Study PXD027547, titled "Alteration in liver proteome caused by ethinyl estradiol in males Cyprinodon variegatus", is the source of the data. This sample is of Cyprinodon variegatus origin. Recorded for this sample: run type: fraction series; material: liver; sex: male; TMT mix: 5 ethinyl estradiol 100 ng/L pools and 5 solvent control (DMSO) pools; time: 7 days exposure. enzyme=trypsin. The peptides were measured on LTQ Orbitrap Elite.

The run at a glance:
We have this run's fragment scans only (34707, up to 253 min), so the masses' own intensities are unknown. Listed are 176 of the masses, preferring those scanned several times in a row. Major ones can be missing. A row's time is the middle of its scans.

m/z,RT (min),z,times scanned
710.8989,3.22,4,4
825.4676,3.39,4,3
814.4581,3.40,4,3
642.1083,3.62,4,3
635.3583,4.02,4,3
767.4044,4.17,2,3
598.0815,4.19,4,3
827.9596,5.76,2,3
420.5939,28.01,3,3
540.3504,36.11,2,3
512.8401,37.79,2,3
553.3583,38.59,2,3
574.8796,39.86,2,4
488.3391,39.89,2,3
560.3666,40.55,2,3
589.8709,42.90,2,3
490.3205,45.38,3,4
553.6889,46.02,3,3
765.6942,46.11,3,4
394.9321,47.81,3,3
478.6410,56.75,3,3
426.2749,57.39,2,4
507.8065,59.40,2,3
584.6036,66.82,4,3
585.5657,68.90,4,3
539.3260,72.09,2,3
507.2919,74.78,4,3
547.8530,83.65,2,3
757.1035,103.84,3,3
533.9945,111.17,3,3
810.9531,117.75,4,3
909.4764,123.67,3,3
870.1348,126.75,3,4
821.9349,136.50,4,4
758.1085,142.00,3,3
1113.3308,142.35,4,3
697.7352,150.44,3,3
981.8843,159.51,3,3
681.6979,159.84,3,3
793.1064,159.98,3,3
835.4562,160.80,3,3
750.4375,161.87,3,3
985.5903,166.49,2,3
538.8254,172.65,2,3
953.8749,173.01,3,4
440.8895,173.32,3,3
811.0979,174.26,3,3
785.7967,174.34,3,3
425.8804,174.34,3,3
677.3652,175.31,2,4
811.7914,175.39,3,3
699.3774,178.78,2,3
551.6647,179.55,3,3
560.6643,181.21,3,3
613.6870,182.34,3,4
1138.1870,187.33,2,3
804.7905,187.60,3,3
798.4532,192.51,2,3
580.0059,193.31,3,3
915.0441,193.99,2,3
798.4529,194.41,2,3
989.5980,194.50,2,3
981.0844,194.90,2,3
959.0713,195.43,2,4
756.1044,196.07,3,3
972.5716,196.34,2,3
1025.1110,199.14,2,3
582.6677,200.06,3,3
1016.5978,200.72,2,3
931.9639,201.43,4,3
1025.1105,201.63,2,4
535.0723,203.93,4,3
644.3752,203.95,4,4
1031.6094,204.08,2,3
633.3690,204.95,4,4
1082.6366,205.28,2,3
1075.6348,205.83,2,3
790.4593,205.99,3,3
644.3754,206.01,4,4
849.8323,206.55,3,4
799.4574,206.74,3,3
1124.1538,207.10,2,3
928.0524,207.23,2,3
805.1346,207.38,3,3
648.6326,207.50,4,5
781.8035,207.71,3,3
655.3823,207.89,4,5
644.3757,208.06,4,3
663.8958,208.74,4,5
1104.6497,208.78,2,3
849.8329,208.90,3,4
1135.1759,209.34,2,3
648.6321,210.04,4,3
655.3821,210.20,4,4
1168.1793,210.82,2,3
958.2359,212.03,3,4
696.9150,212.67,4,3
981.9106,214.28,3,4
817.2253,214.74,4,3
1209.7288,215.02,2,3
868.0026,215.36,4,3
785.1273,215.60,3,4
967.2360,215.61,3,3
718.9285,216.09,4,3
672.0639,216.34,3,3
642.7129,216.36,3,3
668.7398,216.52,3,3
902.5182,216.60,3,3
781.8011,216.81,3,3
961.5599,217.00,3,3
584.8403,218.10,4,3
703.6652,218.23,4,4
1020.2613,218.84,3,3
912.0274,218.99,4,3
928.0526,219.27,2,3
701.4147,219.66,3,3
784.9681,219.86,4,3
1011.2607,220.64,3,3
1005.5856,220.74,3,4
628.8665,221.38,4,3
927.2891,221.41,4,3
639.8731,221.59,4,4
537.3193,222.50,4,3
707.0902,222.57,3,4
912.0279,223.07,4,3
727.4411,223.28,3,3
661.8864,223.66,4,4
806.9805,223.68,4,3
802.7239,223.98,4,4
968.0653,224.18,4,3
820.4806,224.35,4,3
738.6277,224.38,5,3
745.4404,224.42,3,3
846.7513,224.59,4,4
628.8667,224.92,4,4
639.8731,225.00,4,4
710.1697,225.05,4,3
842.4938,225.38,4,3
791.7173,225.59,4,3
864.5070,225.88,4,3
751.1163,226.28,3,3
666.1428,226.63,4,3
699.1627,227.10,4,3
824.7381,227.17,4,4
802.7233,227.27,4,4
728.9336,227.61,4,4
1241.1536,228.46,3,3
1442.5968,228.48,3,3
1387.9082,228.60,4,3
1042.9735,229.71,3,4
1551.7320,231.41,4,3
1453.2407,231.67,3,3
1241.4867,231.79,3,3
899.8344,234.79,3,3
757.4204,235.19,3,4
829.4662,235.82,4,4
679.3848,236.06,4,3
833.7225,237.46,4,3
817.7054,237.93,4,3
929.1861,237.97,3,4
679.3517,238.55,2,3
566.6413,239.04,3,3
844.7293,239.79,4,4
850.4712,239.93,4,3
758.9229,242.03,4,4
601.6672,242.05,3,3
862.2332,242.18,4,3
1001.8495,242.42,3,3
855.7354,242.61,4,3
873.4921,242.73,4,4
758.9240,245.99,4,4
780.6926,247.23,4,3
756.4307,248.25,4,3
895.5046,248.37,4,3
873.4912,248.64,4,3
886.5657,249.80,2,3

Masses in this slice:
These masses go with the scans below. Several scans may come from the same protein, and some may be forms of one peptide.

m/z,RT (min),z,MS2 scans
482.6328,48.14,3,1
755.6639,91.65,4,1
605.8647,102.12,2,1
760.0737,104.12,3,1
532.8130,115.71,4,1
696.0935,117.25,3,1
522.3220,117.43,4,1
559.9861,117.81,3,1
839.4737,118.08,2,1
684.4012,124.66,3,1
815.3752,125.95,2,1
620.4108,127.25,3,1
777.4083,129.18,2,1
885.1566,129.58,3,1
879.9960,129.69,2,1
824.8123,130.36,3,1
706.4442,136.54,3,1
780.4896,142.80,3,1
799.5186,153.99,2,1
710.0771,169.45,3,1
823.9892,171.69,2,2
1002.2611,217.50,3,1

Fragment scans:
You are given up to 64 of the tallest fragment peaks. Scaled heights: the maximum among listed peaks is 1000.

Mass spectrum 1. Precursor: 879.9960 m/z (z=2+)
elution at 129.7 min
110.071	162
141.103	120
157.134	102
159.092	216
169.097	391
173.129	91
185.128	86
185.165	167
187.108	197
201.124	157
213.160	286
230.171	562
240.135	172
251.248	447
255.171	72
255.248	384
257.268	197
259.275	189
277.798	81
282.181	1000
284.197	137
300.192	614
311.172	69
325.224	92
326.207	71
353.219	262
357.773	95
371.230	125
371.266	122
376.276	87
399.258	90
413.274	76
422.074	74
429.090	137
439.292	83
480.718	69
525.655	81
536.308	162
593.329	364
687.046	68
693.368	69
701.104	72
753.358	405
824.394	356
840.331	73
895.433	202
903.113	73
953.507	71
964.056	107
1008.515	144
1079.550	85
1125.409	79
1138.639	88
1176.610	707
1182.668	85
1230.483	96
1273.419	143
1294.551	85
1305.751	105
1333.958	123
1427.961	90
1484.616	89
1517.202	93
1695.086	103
Fragment annotation: int LA-CO = 157.13 | b2-H2O = 169.10 | int SL-CO = 173.13 | int LA = 185.13 | int LV-CO = 185.17 | b2 = 187.11 | int SL = 201.12 | int LV = 213.16 | tag ion = 230.17 | int APA = 240.14 | b3-H2O = 282.18 | int VLA = 284.20 | b3 = 300.19 | int LAPA = 353.22 | a4 = 371.27 | y1 = 376.28 | b4 = 399.26 | int SLVL = 413.27 | y2 = 536.31 | y3 = 593.33 | y4 = 753.36 | y5 = 824.39 | y6 = 895.43 | y7 = 1008.52 | y8 = 1079.55 | y9 = 1176.61
Best match: VSLVLAPALAAC[Carbamidomethyl]GC[Carbamidomethyl]K[TMT6plex] - 99%

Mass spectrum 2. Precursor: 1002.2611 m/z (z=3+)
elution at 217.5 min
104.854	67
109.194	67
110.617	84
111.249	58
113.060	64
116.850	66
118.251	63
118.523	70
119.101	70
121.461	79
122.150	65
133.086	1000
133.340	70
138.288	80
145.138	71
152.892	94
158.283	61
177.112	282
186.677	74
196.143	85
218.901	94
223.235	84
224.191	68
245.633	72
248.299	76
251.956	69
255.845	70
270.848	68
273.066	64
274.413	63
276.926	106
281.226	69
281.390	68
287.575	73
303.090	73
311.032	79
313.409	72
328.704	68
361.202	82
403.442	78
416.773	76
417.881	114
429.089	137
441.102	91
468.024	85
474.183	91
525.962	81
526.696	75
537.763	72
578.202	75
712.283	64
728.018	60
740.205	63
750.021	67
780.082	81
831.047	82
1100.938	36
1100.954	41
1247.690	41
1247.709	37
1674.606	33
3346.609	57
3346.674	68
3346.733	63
Fragment annotation: none
Best match: no confident match

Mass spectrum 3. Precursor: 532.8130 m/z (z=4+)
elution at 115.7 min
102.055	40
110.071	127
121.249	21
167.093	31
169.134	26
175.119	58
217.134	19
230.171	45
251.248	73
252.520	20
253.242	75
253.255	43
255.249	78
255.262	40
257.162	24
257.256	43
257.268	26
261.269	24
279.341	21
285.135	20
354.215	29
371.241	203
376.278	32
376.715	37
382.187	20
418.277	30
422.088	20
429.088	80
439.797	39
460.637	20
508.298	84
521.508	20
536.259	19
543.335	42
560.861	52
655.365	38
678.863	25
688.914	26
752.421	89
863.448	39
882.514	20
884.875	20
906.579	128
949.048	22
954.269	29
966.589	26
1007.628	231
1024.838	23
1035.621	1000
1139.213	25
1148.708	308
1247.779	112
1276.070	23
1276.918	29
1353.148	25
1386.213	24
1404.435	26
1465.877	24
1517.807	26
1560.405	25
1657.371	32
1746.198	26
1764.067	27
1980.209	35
Fragment annotation: imm(E) = 102.06 | imm(H) = 110.07 | y1 = 175.12 | tag ion = 230.17 | y2-NH3 = 257.16 | int FH = 285.14 | y3-NH3 = 354.22 | y3 = 371.24 | y6++ = 376.72 | int PFH = 382.19 | b3++ = 418.28 | y4 = 508.30 | y5 = 655.37 | b8++ = 688.91 | y6 = 752.42 | y7-H2O = 863.45 | b4 = 906.58 | a5 = 1007.63 | b5 = 1035.62 | b6 = 1148.71 | b7 = 1247.78
Best match: [TMT6plex]-K[TMT6plex]TFAEIVEPFHPVR - 99%

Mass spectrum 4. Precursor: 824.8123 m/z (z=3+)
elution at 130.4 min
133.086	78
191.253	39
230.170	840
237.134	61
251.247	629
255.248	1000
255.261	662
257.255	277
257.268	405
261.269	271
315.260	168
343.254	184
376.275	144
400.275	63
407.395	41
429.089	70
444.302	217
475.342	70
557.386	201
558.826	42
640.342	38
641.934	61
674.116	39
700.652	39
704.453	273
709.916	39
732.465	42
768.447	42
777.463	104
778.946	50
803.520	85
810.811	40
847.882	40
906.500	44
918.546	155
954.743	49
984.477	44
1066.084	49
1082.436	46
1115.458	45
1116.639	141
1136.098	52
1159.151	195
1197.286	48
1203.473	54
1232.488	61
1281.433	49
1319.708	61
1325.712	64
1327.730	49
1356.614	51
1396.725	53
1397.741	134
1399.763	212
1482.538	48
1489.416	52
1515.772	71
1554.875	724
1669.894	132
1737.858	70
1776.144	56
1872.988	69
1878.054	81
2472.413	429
Fragment annotation: none
Best match: unknown

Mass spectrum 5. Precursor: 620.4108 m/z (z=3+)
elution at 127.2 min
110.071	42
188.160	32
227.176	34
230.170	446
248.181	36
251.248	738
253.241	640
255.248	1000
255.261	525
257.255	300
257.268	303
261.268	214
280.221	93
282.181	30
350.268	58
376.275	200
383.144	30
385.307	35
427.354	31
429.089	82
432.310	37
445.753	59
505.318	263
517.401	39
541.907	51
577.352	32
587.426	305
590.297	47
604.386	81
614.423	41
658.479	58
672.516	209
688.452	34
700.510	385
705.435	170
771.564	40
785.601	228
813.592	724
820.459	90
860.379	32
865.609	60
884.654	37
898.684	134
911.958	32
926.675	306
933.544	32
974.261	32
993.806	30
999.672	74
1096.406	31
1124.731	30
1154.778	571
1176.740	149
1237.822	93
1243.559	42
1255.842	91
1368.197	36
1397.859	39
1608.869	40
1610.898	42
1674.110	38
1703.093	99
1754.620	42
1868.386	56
Fragment annotation: tag ion = 230.17 | y1 = 376.28 | y2 = 505.32 | b1 = 587.43 | y3 = 604.39 | a2 = 672.52 | b2 = 700.51 | y4 = 705.44 | a3 = 785.60 | b3 = 813.59 | y5 = 820.46 | a4 = 898.68 | b4 = 926.68 | y6 = 933.54 | b6 = 1154.78 | b7-H2O = 1237.82 | b7 = 1255.84
Best match: [TMT6plex]-K[TMT6plex]LLLLDTVEK[TMT6plex] - 99%

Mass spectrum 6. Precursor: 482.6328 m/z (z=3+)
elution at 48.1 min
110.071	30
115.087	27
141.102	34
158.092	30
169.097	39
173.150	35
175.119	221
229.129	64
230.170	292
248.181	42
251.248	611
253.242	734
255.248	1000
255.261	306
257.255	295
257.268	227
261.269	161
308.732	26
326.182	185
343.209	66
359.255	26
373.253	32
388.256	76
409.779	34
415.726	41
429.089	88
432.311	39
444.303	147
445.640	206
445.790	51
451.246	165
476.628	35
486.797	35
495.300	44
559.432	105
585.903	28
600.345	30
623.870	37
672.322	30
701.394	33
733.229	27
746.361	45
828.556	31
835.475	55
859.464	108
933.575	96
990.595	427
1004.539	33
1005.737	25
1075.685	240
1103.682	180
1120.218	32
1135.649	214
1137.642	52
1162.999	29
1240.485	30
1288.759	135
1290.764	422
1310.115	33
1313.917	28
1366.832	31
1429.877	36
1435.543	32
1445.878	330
Fragment annotation: y1-NH3 = 158.09 | y1 = 175.12 | y2-NH3 = 229.13 | tag ion = 230.17 | y3-NH3 = 326.18 | y3 = 343.21 | b3++ = 373.25 | parent-H2O+++ = 476.63 | b6-H2O++ = 486.80 | a1 = 559.43 | y6 = 600.35 | y7 = 701.39 | y9 = 859.46 | b5 = 933.58 | b6 = 990.60 | a7 = 1075.69 | b7 = 1103.68 | parent = 1445.88
Best match: [TMT6plex]-K[TMT6plex]GTTSGIPAR - 99%

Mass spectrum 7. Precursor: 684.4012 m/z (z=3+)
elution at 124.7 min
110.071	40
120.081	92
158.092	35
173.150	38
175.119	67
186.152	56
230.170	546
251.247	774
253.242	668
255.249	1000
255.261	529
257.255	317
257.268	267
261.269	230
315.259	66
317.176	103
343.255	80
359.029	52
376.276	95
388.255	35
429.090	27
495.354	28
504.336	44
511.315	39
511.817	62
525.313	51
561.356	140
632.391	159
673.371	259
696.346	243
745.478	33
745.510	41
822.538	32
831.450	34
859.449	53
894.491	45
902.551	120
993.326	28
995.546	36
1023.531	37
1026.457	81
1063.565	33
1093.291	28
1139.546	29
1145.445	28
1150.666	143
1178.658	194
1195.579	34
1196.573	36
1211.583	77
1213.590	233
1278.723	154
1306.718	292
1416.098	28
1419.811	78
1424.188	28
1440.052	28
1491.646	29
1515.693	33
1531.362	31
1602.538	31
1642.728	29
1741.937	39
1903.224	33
Fragment annotation: imm(F) = 120.08 | tag ion = 230.17 | y1 = 376.28 | a1 = 388.26 | y2 = 504.34 | b4++ = 525.31 | y3 = 561.36 | y4 = 632.39 | y5 = 745.48 | a2 = 745.51 | b3 = 902.55 | a5 = 1150.67 | b5 = 1178.66 | a6 = 1278.72 | b6 = 1306.72 | b7 = 1419.81
Best match: [TMT6plex]-WK[TMT6plex]EFEQLAGQK[TMT6plex] - 99%

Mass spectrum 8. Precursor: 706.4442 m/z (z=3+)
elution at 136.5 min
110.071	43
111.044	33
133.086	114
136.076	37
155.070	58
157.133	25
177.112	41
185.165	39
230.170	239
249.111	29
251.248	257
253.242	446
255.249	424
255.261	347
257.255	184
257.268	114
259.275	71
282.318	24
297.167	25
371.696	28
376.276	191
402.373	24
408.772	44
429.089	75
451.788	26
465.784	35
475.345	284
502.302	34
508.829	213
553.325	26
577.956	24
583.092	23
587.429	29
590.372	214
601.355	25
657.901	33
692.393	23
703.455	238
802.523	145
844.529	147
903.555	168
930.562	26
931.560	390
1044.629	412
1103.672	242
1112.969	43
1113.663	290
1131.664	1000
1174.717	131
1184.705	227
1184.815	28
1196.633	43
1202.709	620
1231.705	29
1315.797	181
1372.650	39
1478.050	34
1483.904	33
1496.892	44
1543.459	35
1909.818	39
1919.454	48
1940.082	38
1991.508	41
Fragment annotation: tag ion = 230.17 | y1 = 376.28 | y2 = 475.35 | b1 = 587.43 | y3 = 590.37 | y4 = 703.46 | y5 = 802.52 | b4 = 844.53 | b5 = 931.56 | b7-H2O = 1113.66 | a8 = 1174.72 | b8-H2O = 1184.71 | b8 = 1202.71 | b9 = 1315.80
Best match: [TMT6plex]-K[TMT6plex]GAESLSALVLDVK[TMT6plex] - 99%

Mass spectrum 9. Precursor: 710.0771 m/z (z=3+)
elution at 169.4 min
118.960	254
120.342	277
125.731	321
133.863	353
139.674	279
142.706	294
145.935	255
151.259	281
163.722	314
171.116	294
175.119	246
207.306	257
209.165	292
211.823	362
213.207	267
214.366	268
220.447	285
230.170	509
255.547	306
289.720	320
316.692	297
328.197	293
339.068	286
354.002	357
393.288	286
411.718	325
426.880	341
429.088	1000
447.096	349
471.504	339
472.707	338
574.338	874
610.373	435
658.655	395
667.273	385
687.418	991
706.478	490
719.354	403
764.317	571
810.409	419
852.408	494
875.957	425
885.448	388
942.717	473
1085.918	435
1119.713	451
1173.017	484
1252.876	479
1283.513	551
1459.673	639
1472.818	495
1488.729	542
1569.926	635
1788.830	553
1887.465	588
Fragment annotation: none
Best match: no peptide assigned

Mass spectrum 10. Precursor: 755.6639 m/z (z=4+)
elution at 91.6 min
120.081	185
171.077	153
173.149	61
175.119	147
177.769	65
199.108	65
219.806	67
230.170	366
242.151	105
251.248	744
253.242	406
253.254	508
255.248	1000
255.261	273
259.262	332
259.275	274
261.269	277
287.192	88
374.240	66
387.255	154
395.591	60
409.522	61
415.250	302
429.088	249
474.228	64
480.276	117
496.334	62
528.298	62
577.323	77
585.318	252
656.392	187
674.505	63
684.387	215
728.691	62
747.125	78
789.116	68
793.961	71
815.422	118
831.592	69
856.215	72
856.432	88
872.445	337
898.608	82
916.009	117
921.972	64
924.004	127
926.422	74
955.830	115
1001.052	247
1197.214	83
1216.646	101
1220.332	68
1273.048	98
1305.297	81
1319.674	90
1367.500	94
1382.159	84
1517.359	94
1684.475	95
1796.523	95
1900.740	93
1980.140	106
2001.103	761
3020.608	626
Fragment annotation: imm(F) = 120.08 | y1 = 175.12 | tag ion = 230.17 | b1 = 287.19 | a2 = 387.26 | b2 = 415.25 | y4 = 474.23 | y7++ = 480.28 | b3 = 528.30 | b4 = 585.32 | a5 = 656.39 | b5 = 684.39 | y10 = 1216.65
Best match: [TMT6plex]-GQP[Oxidation]GVM[Oxidation]GFP[Oxidation]GLK[TMT6plex]GAAGEAGK[TMT6plex]P[Oxidation]GER - 40%

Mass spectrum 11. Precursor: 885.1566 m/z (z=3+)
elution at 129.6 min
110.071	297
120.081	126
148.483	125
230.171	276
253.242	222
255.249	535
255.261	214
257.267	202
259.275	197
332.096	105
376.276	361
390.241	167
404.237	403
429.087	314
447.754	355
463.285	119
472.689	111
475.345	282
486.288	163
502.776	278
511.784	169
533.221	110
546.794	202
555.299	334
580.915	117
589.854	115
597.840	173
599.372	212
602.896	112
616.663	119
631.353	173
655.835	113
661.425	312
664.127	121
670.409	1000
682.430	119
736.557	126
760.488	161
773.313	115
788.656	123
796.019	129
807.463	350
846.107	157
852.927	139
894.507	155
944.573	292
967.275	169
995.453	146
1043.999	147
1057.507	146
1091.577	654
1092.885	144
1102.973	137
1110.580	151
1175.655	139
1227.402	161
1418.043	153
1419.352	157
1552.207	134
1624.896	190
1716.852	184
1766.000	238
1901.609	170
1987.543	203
Fragment annotation: imm(H) = 110.07 | imm(F) = 120.08 | tag ion = 230.17 | y1 = 376.28 | b5++ = 404.24 | b6++ = 447.75 | y2 = 475.35 | b2 = 486.29 | b7-H2O++ = 502.78 | b7++ = 511.78 | b8++ = 555.30 | b3 = 599.37 | y3 = 661.43 | b4 = 670.41 | y4 = 760.49 | b5 = 807.46 | b6 = 894.51 | y6 = 944.57 | b8-H2O = 1091.58
Best match: [TMT6plex]-QQLAHSQSLFPENPSVWVK[TMT6plex] - 99%

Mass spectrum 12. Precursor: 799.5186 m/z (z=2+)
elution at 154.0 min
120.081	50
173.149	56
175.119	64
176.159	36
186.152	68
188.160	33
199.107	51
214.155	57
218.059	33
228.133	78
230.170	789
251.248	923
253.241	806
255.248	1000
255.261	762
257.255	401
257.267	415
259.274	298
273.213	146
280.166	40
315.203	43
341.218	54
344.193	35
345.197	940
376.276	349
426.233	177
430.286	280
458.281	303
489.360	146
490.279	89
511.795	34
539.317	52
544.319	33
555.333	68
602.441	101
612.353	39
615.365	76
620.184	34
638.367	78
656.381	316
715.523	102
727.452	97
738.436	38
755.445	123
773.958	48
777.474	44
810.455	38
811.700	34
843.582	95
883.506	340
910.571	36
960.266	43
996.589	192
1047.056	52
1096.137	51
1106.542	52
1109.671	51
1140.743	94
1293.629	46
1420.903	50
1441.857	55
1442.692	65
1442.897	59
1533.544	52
Fragment annotation: tag ion = 230.17 | int VQL = 341.22 | b1 = 345.20 | y1 = 376.28 | int PTVQ = 426.23 | a2 = 430.29 | b2 = 458.28 | y2 = 489.36 | int PTVQL = 539.32 | b3 = 555.33 | y3 = 602.44 | b4-H2O = 638.37 | b4 = 656.38 | y4 = 715.52 | a5 = 727.45 | b5 = 755.45 | y5 = 843.58 | b6 = 883.51 | b7 = 996.59 | b8 = 1109.67 | y8 = 1140.74
Best match: [TMT6plex]-DLPTVQLLIK[TMT6plex] - 99%

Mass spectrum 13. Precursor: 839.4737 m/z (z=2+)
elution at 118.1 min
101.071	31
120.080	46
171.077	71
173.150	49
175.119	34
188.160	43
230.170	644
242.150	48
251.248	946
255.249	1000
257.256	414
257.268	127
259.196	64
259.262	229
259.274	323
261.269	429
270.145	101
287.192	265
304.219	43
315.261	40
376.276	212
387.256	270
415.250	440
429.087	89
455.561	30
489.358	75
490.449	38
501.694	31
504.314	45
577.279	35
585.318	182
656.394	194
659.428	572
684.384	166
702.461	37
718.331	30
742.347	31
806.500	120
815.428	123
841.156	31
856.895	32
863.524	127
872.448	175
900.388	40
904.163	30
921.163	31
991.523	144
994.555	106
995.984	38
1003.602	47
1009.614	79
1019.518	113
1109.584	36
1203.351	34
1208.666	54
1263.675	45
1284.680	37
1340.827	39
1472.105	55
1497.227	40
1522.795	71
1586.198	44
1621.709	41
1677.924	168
Fragment annotation: imm(Q) = 101.07 | imm(F) = 120.08 | tag ion = 230.17 | a1 = 259.20 | int P[Oxidation]GV = 270.15 | b1 = 287.19 | y1 = 376.28 | a2 = 387.26 | b2 = 415.25 | y2 = 489.36 | b4 = 585.32 | a5 = 656.39 | y4 = 659.43 | b5 = 684.38 | y5 = 806.50 | b6 = 815.43 | y6 = 863.52 | b7 = 872.45 | a8 = 991.52 | y7 = 994.56 | b8 = 1019.52
Best match: [TMT6plex]-GQP[Oxidation]GVMGFP[Oxidation]GLK[TMT6plex] - 75%

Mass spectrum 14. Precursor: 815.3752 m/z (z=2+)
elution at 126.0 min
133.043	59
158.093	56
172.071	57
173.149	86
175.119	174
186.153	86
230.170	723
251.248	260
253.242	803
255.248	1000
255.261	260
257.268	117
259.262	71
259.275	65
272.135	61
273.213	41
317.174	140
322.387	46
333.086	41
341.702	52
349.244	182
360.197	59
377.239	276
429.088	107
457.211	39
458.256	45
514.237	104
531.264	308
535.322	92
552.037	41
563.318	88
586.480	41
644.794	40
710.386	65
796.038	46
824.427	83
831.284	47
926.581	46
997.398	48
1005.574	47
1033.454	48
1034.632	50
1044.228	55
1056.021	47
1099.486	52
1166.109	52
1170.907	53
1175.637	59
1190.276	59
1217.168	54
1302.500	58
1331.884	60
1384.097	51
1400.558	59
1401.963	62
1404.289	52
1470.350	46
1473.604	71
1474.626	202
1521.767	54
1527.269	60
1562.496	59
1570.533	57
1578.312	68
Fragment annotation: imm(C(cam)) = 133.04 | y1-NH3 = 158.09 | y1 = 175.12 | tag ion = 230.17 | y2-NH3 = 272.14 | int GC[Carbamidomethyl]D = 333.09 | a1 = 349.24 | y3 = 360.20 | b1 = 377.24 | y4-NH3 = 457.21 | y5-NH3 = 514.24 | y5 = 531.26 | a2 = 535.32 | b2 = 563.32 | b3 = 710.39 | b5 = 824.43 | b7 = 1099.49
Best match: [TMT6plex]-FWFGGC[Carbamidomethyl]DGNANR - 99%

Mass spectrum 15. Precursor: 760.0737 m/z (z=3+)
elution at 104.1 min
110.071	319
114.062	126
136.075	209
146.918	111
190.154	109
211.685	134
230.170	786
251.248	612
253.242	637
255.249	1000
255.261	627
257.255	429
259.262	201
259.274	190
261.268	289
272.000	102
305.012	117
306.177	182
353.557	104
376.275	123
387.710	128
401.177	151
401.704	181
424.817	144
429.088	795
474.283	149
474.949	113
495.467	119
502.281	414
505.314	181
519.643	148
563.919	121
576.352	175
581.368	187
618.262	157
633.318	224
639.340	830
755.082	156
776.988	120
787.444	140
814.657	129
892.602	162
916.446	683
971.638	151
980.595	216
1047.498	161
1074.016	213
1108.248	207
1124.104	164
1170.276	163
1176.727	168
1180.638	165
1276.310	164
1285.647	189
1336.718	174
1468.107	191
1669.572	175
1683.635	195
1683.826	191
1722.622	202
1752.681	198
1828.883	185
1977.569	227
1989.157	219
Fragment annotation: imm(H) = 110.07 | imm(Y) = 136.08 | tag ion = 230.17 | y1 = 376.28 | b5++ = 401.70 | a3 = 474.28 | b3 = 502.28 | y2 = 505.31 | y3 = 576.35 | b4 = 639.34 | b6 = 916.45
Best match: [TMT6plex]-SNAHYNLQNAFNVAEK[TMT6plex] - 90%

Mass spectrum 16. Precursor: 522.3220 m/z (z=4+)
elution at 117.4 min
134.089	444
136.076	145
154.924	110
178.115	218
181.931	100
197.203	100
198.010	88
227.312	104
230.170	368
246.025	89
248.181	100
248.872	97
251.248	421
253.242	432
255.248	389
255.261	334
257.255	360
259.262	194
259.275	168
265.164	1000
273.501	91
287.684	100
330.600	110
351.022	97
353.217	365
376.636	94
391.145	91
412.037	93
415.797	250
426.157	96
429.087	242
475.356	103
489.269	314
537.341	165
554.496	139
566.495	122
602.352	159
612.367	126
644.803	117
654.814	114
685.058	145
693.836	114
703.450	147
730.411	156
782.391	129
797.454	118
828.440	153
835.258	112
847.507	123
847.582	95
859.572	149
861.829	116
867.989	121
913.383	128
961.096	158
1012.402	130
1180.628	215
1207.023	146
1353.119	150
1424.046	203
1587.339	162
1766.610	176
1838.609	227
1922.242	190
Fragment annotation: tag ion = 230.17 | y3++ = 415.80 | b2 = 489.27 | y5++ = 537.34 | b3 = 602.35 | b4 = 730.41
Best match: [TMT6plex]-VC[Carbamidomethyl]IQAVLQDK[TMT6plex]PK[TMT6plex] - 90%

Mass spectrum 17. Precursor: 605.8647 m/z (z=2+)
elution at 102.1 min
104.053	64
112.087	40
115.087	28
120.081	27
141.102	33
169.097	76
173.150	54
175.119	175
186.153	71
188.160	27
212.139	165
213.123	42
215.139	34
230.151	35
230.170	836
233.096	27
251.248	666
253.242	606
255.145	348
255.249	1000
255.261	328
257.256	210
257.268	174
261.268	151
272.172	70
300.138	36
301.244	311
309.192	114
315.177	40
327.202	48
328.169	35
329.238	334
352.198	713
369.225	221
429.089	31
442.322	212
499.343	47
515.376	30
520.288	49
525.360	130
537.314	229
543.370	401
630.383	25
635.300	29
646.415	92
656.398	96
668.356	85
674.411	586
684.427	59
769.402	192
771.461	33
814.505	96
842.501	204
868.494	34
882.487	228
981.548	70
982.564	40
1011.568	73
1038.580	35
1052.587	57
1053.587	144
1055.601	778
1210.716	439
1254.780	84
Fragment annotation: imm(M) = 104.05 | imm(R-NH3) = 112.09 | int PA-CO = 141.10 | int PA = 169.10 | y1 = 175.12 | int IT = 215.14 | tag ion = 230.17 | int TM = 233.10 | y2-NH3 = 255.15 | y2 = 272.17 | int MPA = 300.14 | a1 = 301.24 | b1 = 329.24 | y3-NH3 = 352.20 | y3 = 369.23 | b2 = 442.32 | a3 = 515.38 | y5-NH3 = 520.29 | b3-H2O = 525.36 | y5 = 537.31 | b3 = 543.37 | a4 = 646.42 | b4-H2O = 656.40 | y6 = 668.36 | b4 = 674.41 | y7 = 769.40 | b5 = 771.46 | a6 = 814.51 | b6 = 842.50 | y8 = 882.49 | parent = 1210.72
Best match: [TMT6plex]-VITMPAPPR - 99%

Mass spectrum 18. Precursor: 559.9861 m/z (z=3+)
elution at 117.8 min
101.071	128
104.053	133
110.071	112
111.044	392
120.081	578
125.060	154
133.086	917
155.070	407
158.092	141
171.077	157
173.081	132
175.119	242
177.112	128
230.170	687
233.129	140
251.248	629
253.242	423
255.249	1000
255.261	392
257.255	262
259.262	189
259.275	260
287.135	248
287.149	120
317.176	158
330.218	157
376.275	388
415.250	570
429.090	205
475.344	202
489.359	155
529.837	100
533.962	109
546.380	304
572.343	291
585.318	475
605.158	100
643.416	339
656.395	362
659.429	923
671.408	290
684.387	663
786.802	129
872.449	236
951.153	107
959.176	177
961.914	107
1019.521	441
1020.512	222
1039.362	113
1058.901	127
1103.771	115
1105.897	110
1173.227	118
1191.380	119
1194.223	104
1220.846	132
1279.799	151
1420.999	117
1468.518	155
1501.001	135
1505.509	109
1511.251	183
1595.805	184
Fragment annotation: imm(Q) = 101.07 | imm(M) = 104.05 | imm(F) = 120.08 | tag ion = 230.17 | y4++ = 330.22 | y1 = 376.28 | b2 = 415.25 | y2 = 489.36 | y3 = 546.38 | b4 = 585.32 | a5 = 656.40 | y4 = 659.43 | b5 = 684.39 | b7 = 872.45 | b8 = 1019.52
Best match: [TMT6plex]-GQP[Oxidation]GVMGFP[Oxidation]GLK[TMT6plex] - 75%

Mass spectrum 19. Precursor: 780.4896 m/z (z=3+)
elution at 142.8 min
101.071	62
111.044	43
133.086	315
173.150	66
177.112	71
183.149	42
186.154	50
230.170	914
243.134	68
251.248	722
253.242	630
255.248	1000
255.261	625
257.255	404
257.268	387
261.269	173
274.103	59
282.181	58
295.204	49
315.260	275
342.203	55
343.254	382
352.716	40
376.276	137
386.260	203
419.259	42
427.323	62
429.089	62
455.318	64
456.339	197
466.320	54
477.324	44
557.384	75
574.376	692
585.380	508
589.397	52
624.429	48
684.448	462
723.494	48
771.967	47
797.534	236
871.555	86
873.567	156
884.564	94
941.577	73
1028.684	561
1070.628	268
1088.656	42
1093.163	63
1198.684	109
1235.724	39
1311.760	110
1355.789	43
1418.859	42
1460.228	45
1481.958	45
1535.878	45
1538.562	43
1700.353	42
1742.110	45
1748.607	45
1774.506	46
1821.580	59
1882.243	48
Fragment annotation: imm(Q) = 101.07 | tag ion = 230.17 | int SGE = 274.10 | a1 = 315.26 | int LEV = 342.20 | b1 = 343.25 | y1 = 376.28 | b2 = 456.34 | y4++ = 466.32 | y2 = 477.32 | a3 = 557.38 | y3 = 574.38 | b3 = 585.38 | b4 = 684.45 | y10++ = 771.97 | b5 = 797.53 | b6 = 884.56 | b7 = 941.58 | y5 = 1028.68 | b8 = 1070.63 | b9 = 1198.68 | b10 = 1311.76
Best match: [TMT6plex]-LLEVLSGEQLPK[TMT6plex]PTK[TMT6plex] - 99%

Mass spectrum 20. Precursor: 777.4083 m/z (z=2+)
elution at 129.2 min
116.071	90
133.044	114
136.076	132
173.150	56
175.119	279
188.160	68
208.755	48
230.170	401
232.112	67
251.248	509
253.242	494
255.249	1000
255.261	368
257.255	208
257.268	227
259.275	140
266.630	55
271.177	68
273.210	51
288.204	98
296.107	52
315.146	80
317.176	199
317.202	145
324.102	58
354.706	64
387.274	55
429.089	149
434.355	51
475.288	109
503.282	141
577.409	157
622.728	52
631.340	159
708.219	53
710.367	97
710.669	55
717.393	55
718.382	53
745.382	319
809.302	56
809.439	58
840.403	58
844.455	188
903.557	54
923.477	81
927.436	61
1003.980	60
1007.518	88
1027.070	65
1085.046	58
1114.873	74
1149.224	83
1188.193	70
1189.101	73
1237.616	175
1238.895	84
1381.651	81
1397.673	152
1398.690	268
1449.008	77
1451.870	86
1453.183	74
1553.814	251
Fragment annotation: imm(C(cam)) = 133.04 | imm(Y) = 136.08 | y1 = 175.12 | tag ion = 230.17 | y2-NH3 = 271.18 | y2 = 288.20 | b1 = 317.20 | y3 = 387.27 | a2 = 475.29 | b2 = 503.28 | b3 = 631.34 | y5 = 710.37 | a4 = 717.39 | b4 = 745.38 | y6 = 809.44 | b5 = 844.46 | y7 = 923.48 | b6 = 1007.52 | y9 = 1237.62 | parent = 1553.81
Best match: [TMT6plex]-SWQNVYC[Carbamidomethyl]VLR - 99%

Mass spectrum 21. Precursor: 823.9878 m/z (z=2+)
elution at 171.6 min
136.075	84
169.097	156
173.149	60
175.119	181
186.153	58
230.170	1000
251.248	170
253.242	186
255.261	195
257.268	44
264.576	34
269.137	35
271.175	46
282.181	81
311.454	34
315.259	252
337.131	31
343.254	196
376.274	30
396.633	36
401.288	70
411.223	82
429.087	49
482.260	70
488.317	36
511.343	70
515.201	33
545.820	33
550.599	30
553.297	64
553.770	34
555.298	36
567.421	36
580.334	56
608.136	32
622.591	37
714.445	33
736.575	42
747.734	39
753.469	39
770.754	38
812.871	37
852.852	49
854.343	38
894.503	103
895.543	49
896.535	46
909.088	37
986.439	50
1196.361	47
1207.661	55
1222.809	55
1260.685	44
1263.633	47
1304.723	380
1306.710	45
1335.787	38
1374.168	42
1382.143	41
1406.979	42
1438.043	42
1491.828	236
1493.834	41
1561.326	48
Fragment annotation: imm(Y) = 136.08 | y1 = 175.12 | tag ion = 230.17 | y2-NH3 = 271.18 | int PAL = 282.18 | a1 = 315.26 | b1 = 343.25 | y3 = 401.29 | int PALE = 411.22 | int PALEA = 482.26 | y4 = 488.32 | b3 = 511.34 | int PALEAA = 553.30 | b5 = 753.47 | y8 = 894.50 | b7 = 895.54 | y11 = 1207.66 | y12 = 1304.72
Best match: [TMT6plex]-LPALEAAYTSILR - 99%

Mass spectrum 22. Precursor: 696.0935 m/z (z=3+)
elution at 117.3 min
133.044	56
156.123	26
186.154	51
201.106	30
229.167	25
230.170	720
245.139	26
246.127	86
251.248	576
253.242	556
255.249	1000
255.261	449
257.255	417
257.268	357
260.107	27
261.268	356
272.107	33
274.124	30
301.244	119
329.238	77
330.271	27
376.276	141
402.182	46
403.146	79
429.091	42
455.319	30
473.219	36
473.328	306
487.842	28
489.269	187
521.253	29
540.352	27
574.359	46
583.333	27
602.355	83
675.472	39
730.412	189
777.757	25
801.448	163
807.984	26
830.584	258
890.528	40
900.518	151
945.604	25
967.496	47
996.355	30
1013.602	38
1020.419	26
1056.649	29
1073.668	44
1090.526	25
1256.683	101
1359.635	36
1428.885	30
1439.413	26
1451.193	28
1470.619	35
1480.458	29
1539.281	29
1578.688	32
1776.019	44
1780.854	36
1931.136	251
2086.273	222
The same neutral mass as scan 16, in a different charge state and at about the same time. Recurring here: scan 16's b2, b3 and b4.
Fragment annotation: imm(C(cam)) = 133.04 | tag ion = 230.17 | a1 = 301.24 | b1 = 329.24 | y1 = 376.28 | int C[Carbamidomethyl]IQ = 402.18 | y2-H2O = 455.32 | int C[Carbamidomethyl]IQA = 473.22 | y2 = 473.33 | b2 = 489.27 | a3 = 574.36 | b3 = 602.36 | b4 = 730.41 | b5 = 801.45 | y3 = 830.58 | b6 = 900.52 | y4 = 945.60 | b7 = 1013.60 | y5-NH3 = 1056.65 | y5 = 1073.67 | b9 = 1256.68 | parent = 2086.27
Best match: [TMT6plex]-VC[Carbamidomethyl]IQAVLQDK[TMT6plex]PK[TMT6plex] - 99%

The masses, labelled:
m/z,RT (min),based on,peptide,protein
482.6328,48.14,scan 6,[TMT6plex]-K[TMT6plex]GTTSGIPAR,Apple domain-containing protein (A0A3Q2D220)
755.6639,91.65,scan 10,[TMT6plex]-GQP[Oxidation]GVM[Oxidation]GFP[Oxidation]GLK[TMT6plex]GAAGEAGK[TMT6plex]P[Oxidation]GER (only a guess),"Collagen, type I, alpha 1a (A0A3Q2CSU4), if the peptide is right"
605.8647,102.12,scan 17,[TMT6plex]-VITMPAPPR,Apple domain-containing protein (A0A3Q2D220)
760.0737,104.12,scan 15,[TMT6plex]-SNAHYNLQNAFNVAEK[TMT6plex],Spectrin beta chain (A0A3Q2GIH4)
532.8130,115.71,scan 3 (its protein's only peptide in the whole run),[TMT6plex]-K[TMT6plex]TFAEIVEPFHPVR,NADH dehydrogenase [ubiquinone] 1 subunit C2 (A0A3Q2ECA6) (rests on one peptide)
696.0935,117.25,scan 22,[TMT6plex]-VC[Carbamidomethyl]IQAVLQDK[TMT6plex]PK[TMT6plex],Transmembrane protein 214 (A0A3Q2DH80)
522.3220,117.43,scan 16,[TMT6plex]-VC[Carbamidomethyl]IQAVLQDK[TMT6plex]PK[TMT6plex],Transmembrane protein 214 (A0A3Q2DH80)
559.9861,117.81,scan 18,[TMT6plex]-GQP[Oxidation]GVMGFP[Oxidation]GLK[TMT6plex] (uncertain),"Collagen, type I, alpha 1a (A0A3Q2CSU4), if the peptide is right"
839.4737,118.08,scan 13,[TMT6plex]-GQP[Oxidation]GVMGFP[Oxidation]GLK[TMT6plex] (uncertain),"Collagen, type I, alpha 1a (A0A3Q2CSU4), if the peptide is right"
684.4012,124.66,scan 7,[TMT6plex]-WK[TMT6plex]EFEQLAGQK[TMT6plex],Spectrin beta chain (A0A3Q2GIH4)
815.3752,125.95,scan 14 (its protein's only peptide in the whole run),[TMT6plex]-FWFGGC[Carbamidomethyl]DGNANR,BPTI/Kunitz inhibitor domain-containing protein (A0A3Q2E050) (rests on one peptide)
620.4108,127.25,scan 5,[TMT6plex]-K[TMT6plex]LLLLDTVEK[TMT6plex],Spectrin beta chain (A0A3Q2GIH4)
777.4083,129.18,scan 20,[TMT6plex]-SWQNVYC[Carbamidomethyl]VLR,Spectrin beta chain (A0A3Q2GIH4)
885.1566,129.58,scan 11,[TMT6plex]-QQLAHSQSLFPENPSVWVK[TMT6plex],Transmembrane protein 214 (A0A3Q2DH80)
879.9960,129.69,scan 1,VSLVLAPALAAC[Carbamidomethyl]GC[Carbamidomethyl]K[TMT6plex],Thymidine phosphorylase (A0A3Q2EFP3)
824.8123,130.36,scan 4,unknown,-
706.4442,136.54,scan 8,[TMT6plex]-K[TMT6plex]GAESLSALVLDVK[TMT6plex],Thymidine phosphorylase (A0A3Q2EFP3)
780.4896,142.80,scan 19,[TMT6plex]-LLEVLSGEQLPK[TMT6plex]PTK[TMT6plex],Spectrin beta chain (A0A3Q2GIH4)
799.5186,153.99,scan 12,[TMT6plex]-DLPTVQLLIK[TMT6plex],Spectrin beta chain (A0A3Q2GIH4)
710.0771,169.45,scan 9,unknown,-
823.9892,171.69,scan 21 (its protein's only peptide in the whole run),[TMT6plex]-LPALEAAYTSILR,GTP cyclohydrolase 1 (A0A3Q2DST5) (rests on one peptide)
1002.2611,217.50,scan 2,unknown,-

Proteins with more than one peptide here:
- Scans 1 and 8: 2 peptides of Thymidine phosphorylase (A0A3Q2EFP3). These scans cover residues 93-107 and 190-203 of its 449 residues.
- Scans 5, 7, 12, 15, 19 and 20: 6 peptides of Spectrin beta chain (A0A3Q2GIH4). These scans cover residues 5-19, 142-157, 848-858, 1427-1436, 1814-1823 and 2059-2068 of its 2197 residues.
- Scans 6 and 17: 2 peptides of Apple domain-containing protein (A0A3Q2D220). These scans cover residues 256-265 and 333-341 of its 362 residues.
- Scans 11, 16 and 22: 2 peptides of Transmembrane protein 214 (A0A3Q2DH80). These scans cover residues 115-133 and 211-222 of its 678 residues.